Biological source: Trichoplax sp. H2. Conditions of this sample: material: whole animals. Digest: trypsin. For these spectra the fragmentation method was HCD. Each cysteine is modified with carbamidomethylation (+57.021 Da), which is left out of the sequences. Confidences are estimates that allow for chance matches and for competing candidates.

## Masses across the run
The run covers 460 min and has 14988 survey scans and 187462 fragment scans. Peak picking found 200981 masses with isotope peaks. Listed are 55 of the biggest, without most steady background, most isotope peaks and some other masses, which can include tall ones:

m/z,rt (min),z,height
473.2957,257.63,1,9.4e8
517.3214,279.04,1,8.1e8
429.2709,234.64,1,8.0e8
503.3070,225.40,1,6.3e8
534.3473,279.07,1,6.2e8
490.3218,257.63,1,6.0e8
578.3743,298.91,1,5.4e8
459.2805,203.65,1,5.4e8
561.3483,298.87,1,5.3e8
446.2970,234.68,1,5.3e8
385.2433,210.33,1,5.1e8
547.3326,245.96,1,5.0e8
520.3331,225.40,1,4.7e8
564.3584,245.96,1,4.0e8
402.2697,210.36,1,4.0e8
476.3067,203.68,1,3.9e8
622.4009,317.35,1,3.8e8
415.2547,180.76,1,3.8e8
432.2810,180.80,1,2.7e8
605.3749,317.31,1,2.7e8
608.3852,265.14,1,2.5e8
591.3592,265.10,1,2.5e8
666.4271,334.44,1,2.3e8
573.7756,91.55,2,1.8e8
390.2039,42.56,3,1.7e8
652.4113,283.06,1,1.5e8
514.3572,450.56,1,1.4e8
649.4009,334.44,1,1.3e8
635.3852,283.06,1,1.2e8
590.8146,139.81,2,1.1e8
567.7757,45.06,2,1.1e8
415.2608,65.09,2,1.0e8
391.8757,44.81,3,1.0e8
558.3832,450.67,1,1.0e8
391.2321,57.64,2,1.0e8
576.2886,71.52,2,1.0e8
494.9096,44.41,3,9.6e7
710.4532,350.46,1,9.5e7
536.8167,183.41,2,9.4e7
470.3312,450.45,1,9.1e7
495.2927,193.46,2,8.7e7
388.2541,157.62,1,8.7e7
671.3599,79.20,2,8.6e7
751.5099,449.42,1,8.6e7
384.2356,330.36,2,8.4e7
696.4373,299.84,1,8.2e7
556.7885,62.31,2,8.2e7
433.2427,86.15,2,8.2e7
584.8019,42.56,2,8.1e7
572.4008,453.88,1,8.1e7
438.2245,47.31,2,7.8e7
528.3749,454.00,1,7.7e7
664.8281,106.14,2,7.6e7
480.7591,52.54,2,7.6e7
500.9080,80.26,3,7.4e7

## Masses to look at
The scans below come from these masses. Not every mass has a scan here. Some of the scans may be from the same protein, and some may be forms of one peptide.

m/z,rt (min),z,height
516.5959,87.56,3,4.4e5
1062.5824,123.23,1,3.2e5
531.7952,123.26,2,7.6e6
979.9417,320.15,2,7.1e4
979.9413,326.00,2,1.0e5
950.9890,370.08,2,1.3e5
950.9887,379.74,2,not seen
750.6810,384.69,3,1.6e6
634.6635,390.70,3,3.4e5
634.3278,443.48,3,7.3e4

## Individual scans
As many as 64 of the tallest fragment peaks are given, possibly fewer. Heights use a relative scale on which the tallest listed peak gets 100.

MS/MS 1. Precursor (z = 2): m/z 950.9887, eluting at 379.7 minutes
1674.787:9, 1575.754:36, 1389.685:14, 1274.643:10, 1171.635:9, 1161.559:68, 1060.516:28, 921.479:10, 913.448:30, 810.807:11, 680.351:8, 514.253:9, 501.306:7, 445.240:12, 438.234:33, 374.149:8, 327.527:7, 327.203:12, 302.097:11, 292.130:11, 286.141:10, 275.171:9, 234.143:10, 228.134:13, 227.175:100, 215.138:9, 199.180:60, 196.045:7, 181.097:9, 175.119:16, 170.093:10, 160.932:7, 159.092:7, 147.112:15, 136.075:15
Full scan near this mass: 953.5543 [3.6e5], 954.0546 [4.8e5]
Ion assignments: imm. Y (136.075) | y1 (147.112) | a2 (199.180) | IT internal (215.138) | b2 (227.175) | y2 (275.171) | VGE internal (286.141) | YQ internal (292.130) | GED internal (302.097) | y3 (438.234) | y7 (913.448) | y8 (1060.516) | y9 (1161.559) | y10 (1274.643) | y11 (1389.685) | y13 (1575.754) | y14 (1674.787)
Best hit: ILVGEDITFTCTIYQK
Confidence: 99%
From: Uncharacterized protein (TRIADDRAFT_63461, B3RIV0, Trichoplax adhaerens)

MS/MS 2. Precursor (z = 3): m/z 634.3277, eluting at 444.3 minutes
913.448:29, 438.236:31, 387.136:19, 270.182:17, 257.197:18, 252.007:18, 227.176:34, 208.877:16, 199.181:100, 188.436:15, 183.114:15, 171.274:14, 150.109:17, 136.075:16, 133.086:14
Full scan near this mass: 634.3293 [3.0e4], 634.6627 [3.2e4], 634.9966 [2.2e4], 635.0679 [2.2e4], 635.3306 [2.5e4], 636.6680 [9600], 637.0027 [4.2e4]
Same neutral mass as scan 1, at another charge, but 65 min later. Shared peaks include scan 1's b2, y3 and y7.
Ion assignments: imm. Y (136.075) | a2 (199.181) | b2 (227.176) | LVG internal (270.182) | y3 (438.236) | y7 (913.448)
Best hit: ILVGEDITFTCTIYQK
Confidence: 60%
Competing matches: something else (confidence 40%)
From: Uncharacterized protein (TRIADDRAFT_63461, B3RIV0, Trichoplax adhaerens), if the peptide is right

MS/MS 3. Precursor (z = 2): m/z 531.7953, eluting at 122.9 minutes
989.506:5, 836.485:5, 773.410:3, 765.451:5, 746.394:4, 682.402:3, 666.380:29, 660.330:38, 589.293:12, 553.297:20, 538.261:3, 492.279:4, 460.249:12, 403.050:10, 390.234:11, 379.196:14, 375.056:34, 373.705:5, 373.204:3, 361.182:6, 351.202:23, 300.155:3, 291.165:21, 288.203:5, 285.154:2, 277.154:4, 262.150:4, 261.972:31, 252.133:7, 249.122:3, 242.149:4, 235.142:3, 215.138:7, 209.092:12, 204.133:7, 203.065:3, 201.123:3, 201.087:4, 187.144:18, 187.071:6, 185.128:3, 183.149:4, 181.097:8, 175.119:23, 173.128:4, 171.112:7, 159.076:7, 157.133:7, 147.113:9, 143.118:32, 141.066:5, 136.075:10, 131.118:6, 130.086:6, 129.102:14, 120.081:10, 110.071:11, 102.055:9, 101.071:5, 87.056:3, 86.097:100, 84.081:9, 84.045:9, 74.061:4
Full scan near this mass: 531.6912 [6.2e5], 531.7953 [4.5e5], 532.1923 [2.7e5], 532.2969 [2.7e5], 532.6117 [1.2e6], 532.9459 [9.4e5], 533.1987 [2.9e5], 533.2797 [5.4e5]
Ion assignments: imm. E-H2O (84.045) | imm. K-NH3 (84.081) | imm. L/I (86.097) | a1 (102.055) | y1-H2O (129.102) | y1-NH3 (130.086) | imm. Y (136.075) | y1 (147.113) | y2 (204.133) | b2-H2O (209.092) | y5^2+ (277.154) | y3 (291.165) | y4-NH3 (373.204) | b4-H2O (379.196) | y4 (390.234) | b5-H2O (492.279) | y5 (553.297) | y6 (666.380) | y7 (765.451) | y8 (836.485)
Best hit: EPAVLYVSGK
Confidence: 99%
From: Uncharacterized protein (TRIADDRAFT_63461, B3RIV0, Trichoplax adhaerens)

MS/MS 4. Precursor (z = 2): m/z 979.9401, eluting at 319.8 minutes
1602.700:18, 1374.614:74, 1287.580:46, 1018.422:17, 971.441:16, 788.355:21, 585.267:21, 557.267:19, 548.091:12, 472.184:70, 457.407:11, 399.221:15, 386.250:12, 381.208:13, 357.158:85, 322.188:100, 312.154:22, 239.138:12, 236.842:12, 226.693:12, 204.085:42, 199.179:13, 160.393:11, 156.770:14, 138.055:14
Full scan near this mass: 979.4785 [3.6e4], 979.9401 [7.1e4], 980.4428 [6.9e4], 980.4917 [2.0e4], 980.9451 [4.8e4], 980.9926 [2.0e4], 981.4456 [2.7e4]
Ion assignments: PVD internal (312.154) | y2 (322.188) | b3 (357.158) | b4 (472.184) | b5 (585.267) | y6 (788.355) | y11 (1287.580) | y12 (1374.614)
Best hit: CPVDISGLVDDTSYDFR
Confidence: 90%
From: Uncharacterized protein (TRIADDRAFT_63461, B3RIV0, Trichoplax adhaerens)

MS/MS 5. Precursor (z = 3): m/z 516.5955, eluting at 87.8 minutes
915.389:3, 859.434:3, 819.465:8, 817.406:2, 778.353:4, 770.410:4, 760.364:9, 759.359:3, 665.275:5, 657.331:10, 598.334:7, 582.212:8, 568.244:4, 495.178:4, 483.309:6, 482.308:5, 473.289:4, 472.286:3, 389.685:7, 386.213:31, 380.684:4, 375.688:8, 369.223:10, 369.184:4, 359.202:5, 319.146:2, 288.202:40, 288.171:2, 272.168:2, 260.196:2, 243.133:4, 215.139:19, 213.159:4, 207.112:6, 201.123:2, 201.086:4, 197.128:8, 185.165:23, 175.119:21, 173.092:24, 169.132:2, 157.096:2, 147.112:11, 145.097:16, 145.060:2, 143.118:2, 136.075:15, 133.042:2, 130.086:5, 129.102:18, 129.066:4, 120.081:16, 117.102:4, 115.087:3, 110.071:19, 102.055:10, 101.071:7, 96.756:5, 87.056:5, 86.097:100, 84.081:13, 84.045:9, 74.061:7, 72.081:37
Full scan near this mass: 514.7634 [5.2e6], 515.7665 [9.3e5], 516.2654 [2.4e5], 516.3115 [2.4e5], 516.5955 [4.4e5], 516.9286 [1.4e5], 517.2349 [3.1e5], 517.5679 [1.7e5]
Ion assignments: imm. V (72.081) | imm. E-H2O (84.045) | imm. L/I (86.097) | imm. N (87.056) | imm. E (102.055) | imm. H (110.071) | imm. F (120.081) | GV-CO internal (129.102) | GV internal (157.096) | y1 (175.119) | EI-CO internal (215.139) | EI internal (243.133) | y3-NH3 (369.184) | b6-H2O^2+ (380.684) | y3 (386.213) | b6^2+ (389.685) | y6 (657.331) | b5 (665.275) | b6-H2O (760.364) | y7 (770.410) | b6 (778.353)
Best hit: FNHHEILGVDPNR
Confidence: 90%
From: Uncharacterized protein (TRIADDRAFT_63461, B3RIV0, Trichoplax adhaerens)

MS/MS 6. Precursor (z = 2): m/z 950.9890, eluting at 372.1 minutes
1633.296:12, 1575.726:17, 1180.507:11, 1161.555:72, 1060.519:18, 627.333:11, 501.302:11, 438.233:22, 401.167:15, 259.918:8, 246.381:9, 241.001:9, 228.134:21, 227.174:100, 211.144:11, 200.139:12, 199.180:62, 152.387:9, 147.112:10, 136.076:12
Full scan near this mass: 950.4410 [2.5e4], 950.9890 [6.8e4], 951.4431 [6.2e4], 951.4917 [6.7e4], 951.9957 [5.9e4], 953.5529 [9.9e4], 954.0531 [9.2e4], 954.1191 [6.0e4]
The same precursor as scan 1, but 8 min earlier. The peaks in common include that scan's b2, y1, y3, y8, y9 and y13.
Ion assignments: imm. Y (136.076) | y1 (147.112) | a2 (199.180) | b2 (227.174) | VGED internal (401.167) | y3 (438.233) | b6 (627.333) | y8 (1060.519) | y9 (1161.555) | y13 (1575.726)
Best hit: ILVGEDITFTCTIYQK
Confidence: 90%
From: Uncharacterized protein (TRIADDRAFT_63461, B3RIV0, Trichoplax adhaerens)

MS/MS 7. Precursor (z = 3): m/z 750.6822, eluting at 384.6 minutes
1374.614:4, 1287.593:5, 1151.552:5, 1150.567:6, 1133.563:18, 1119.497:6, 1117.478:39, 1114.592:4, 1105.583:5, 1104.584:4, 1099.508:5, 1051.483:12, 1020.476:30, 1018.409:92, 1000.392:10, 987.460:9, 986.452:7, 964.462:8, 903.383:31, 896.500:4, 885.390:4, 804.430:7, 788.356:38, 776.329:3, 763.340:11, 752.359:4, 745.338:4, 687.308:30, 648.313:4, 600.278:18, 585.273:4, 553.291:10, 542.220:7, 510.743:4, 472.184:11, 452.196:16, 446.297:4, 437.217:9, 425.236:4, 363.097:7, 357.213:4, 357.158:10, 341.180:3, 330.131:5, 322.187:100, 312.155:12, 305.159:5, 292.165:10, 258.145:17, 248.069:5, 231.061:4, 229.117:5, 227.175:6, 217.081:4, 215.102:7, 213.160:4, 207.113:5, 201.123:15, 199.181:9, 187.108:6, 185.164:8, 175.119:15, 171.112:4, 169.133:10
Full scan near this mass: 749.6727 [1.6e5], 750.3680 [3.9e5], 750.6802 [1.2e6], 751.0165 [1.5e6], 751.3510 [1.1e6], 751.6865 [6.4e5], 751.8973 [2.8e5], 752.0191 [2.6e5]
Relative to scan 4, this peptide measures about 291.16 Da heavier. The peaks in common include scan 4's y2, y6, y11 and y12. Shifted by that mass: scan 4's b3 to 648.313 (b5 here), b4 to 763.340 (b6 here).
Ion assignments: GL internal (171.112) | y1 (175.119) | LV-CO internal (185.164) | VD-CO internal (187.108) | IS internal (201.123) | LV internal (213.160) | VD internal (215.102) | DT internal (217.081) | DI internal (229.117) | DD internal (231.061) | ISG internal (258.145) | b2 (292.165) | y2-NH3 (305.159) | PVD internal (312.155) | y2 (322.187) | VDD internal (330.131) | CPV internal (357.158) | SGLV internal (357.213) | PVDI internal (425.236) | y3 (437.217) | b3 (452.196) | CPVD internal (472.184) | b9^2+ (510.743) | y4 (600.278) | b5 (648.313) | y5 (687.308) | b6-H2O (745.338) | b6 (763.340) | y6 (788.356) | y7 (903.383) | y8-H2O (1000.392) | y8 (1018.409) | b9 (1020.476) | y9 (1117.478) | b10 (1133.563) | y11 (1287.593) | y12 (1374.614)
Best hit: YKCPVDISGLVDDTSYDFR
Confidence: 99%
From: Uncharacterized protein (TRIADDRAFT_63461, B3RIV0, Trichoplax adhaerens)

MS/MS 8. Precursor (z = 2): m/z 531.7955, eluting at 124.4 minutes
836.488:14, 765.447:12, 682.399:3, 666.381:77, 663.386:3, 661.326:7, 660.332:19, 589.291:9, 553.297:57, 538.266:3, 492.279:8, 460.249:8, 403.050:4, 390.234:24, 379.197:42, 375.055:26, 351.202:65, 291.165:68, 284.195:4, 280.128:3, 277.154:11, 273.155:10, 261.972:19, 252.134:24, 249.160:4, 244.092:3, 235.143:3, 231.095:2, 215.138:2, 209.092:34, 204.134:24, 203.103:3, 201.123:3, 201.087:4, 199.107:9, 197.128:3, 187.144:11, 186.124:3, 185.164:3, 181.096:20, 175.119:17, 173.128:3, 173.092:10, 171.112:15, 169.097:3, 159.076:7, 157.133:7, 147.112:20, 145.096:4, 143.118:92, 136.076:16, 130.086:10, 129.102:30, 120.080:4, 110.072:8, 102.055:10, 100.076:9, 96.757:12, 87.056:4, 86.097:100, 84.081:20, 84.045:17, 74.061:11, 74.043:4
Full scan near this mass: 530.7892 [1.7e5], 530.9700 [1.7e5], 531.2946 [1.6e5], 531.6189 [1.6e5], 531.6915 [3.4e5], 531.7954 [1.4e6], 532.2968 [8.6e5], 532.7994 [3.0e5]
Same precursor as scan 3, but 2 min later. Recurring here: that scan's y2, y3, y4, y5, y5^2+, y6, y7 and y8.
Ion assignments: imm. E-H2O (84.045) | imm. K-NH3 (84.081) | imm. L/I (86.097) | a1 (102.055) | y1-H2O (129.102) | y1-NH3 (130.086) | imm. Y (136.076) | AV-CO internal (143.118) | y1 (147.112) | PA internal (169.097) | AV internal (171.112) | y2-H2O (186.124) | a2 (199.107) | y2 (204.134) | b2-H2O (209.092) | y3-H2O (273.155) | y5^2+ (277.154) | b3-H2O (280.128) | AVL internal (284.195) | y3 (291.165) | b4-H2O (379.197) | y4 (390.234) | b5-H2O (492.279) | y5 (553.297) | y6 (666.381) | y7 (765.447) | y8 (836.488)
Best hit: EPAVLYVSGK
Confidence: 99%
From: Uncharacterized protein (TRIADDRAFT_63461, B3RIV0, Trichoplax adhaerens)

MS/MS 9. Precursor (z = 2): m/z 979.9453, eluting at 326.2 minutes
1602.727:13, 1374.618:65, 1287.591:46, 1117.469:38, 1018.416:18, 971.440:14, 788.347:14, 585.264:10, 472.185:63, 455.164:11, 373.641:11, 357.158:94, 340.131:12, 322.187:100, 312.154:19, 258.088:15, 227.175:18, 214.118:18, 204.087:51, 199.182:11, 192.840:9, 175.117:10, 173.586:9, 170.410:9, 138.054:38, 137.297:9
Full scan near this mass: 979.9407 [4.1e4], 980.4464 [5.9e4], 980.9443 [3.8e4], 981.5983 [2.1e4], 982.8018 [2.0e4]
The same precursor as scan 4, but 6 min later. The peaks in common include scan 4's b3, b4, b5, y2, y6, y11 and y12.
Ion assignments: y1 (175.117) | b2 (258.088) | PVD internal (312.154) | y2 (322.187) | b3 (357.158) | b4 (472.185) | b5 (585.264) | y6 (788.347) | prec-NH3^2+ (971.440) | y8 (1018.416) | y9 (1117.469) | y11 (1287.591) | y12 (1374.618) | y14 (1602.727)
Best hit: CPVDISGLVDDTSYDFR
Confidence: 99%
From: Uncharacterized protein (TRIADDRAFT_63461, B3RIV0, Trichoplax adhaerens)

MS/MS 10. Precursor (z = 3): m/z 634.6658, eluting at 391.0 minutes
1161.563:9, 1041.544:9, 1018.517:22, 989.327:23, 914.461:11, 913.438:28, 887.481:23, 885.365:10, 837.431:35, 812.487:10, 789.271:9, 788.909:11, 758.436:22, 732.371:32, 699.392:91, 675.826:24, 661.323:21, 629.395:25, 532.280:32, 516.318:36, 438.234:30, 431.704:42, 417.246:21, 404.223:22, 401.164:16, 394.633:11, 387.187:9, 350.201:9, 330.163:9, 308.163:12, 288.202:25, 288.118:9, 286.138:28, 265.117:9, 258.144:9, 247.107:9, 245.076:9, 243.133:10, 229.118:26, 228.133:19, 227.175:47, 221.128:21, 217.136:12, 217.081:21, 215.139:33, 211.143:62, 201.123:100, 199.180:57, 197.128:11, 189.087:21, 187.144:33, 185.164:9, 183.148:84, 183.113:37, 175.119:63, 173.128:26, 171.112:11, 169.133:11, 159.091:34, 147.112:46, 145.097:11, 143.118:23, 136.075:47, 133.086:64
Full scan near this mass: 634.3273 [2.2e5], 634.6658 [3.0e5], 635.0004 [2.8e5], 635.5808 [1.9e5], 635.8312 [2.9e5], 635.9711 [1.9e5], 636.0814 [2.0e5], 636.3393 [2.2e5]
Ion assignments: imm. Y (136.075) | y1 (147.112) | a2 (199.180) | b2 (227.175) | y2-NH3 (258.144) | y3 (438.234) | y7 (913.438) | y9 (1161.563)
Best hit: ILVGEDITFTCTIYQK selected as M+1
Confidence: 50%
Competing matches: something else (confidence 50%)
From: Uncharacterized protein (TRIADDRAFT_63461, B3RIV0, Trichoplax adhaerens), if the peptide is right

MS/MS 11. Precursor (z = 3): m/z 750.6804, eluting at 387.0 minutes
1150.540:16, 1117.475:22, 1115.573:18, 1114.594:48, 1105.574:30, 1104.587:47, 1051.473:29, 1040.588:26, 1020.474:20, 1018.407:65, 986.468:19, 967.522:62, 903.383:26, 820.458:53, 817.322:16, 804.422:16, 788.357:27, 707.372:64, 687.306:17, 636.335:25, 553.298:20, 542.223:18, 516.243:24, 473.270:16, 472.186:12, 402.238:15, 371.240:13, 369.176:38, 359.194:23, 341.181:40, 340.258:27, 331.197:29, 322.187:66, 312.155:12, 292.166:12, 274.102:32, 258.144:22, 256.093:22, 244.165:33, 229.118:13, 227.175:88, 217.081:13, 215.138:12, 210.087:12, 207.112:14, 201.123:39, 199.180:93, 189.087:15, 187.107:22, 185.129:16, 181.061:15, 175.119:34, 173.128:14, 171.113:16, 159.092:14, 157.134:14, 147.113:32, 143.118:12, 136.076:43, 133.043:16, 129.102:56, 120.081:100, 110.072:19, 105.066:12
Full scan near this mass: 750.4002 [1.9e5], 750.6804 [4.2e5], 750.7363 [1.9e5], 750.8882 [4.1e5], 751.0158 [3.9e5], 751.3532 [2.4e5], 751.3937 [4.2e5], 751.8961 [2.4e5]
The same precursor as scan 7, but 2 min later. Shared peaks include that scan's b9, y1, y2, y5, y6, y7, y8 and y9.
Ion assignments: imm. F (120.081) | imm. C(cam) (133.043) | imm. Y (136.076) | y1 (175.119) | ISG internal (258.144) | b2 (292.166) | PVD internal (312.155) | y2 (322.187) | CPVD internal (472.186) | y5 (687.306) | y6 (788.357) | y7 (903.383) | y8 (1018.407) | b9 (1020.474) | b10-H2O (1115.573) | y9 (1117.475)
Best hit: YKCPVDISGLVDDTSYDFR
Confidence: 90%
From: Uncharacterized protein (TRIADDRAFT_63461, B3RIV0, Trichoplax adhaerens)
Further peaks fit a co-eluting peptide: ESGLFFIAYAASPK (2+, m/z 750.89): y1 (147.113) | b2 (217.081) | y2 (244.165) | b3 (274.102) | y3 (331.197) | y4 (402.238) | y5 (473.270) | y6 (636.335) | y7 (707.372) | y8 (820.458) | y9 (967.522) | y10 (1114.594)

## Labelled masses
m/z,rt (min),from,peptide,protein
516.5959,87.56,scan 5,FNHHEILGVDPNR,Uncharacterized protein (B3RIV0)
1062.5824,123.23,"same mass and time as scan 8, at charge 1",EPAVLYVSGK,Uncharacterized protein (B3RIV0)
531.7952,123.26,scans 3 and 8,EPAVLYVSGK,Uncharacterized protein (B3RIV0)
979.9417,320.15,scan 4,CPVDISGLVDDTSYDFR,Uncharacterized protein (B3RIV0)
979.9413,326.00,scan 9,CPVDISGLVDDTSYDFR,Uncharacterized protein (B3RIV0)
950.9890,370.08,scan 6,ILVGEDITFTCTIYQK,Uncharacterized protein (B3RIV0)
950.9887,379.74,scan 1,ILVGEDITFTCTIYQK,Uncharacterized protein (B3RIV0)
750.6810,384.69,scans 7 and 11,YKCPVDISGLVDDTSYDFR,Uncharacterized protein (B3RIV0)
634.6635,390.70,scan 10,ILVGEDITFTCTIYQK selected as M+1 (uncertain),"Uncharacterized protein (B3RIV0), if the peptide is right"
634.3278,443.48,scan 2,ILVGEDITFTCTIYQK (uncertain),"Uncharacterized protein (B3RIV0), if the peptide is right"

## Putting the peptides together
- Scans 1, 3, 4, 5, 6, 7, 8, 9 and 11: 5 peptides of Uncharacterized protein (TRIADDRAFT_63461, B3RIV0, Trichoplax adhaerens). These scans cover residues 92-107, 166-175, 212-224 and 326-344 of its 718 residues. Scans 2 and 10 may belong here too.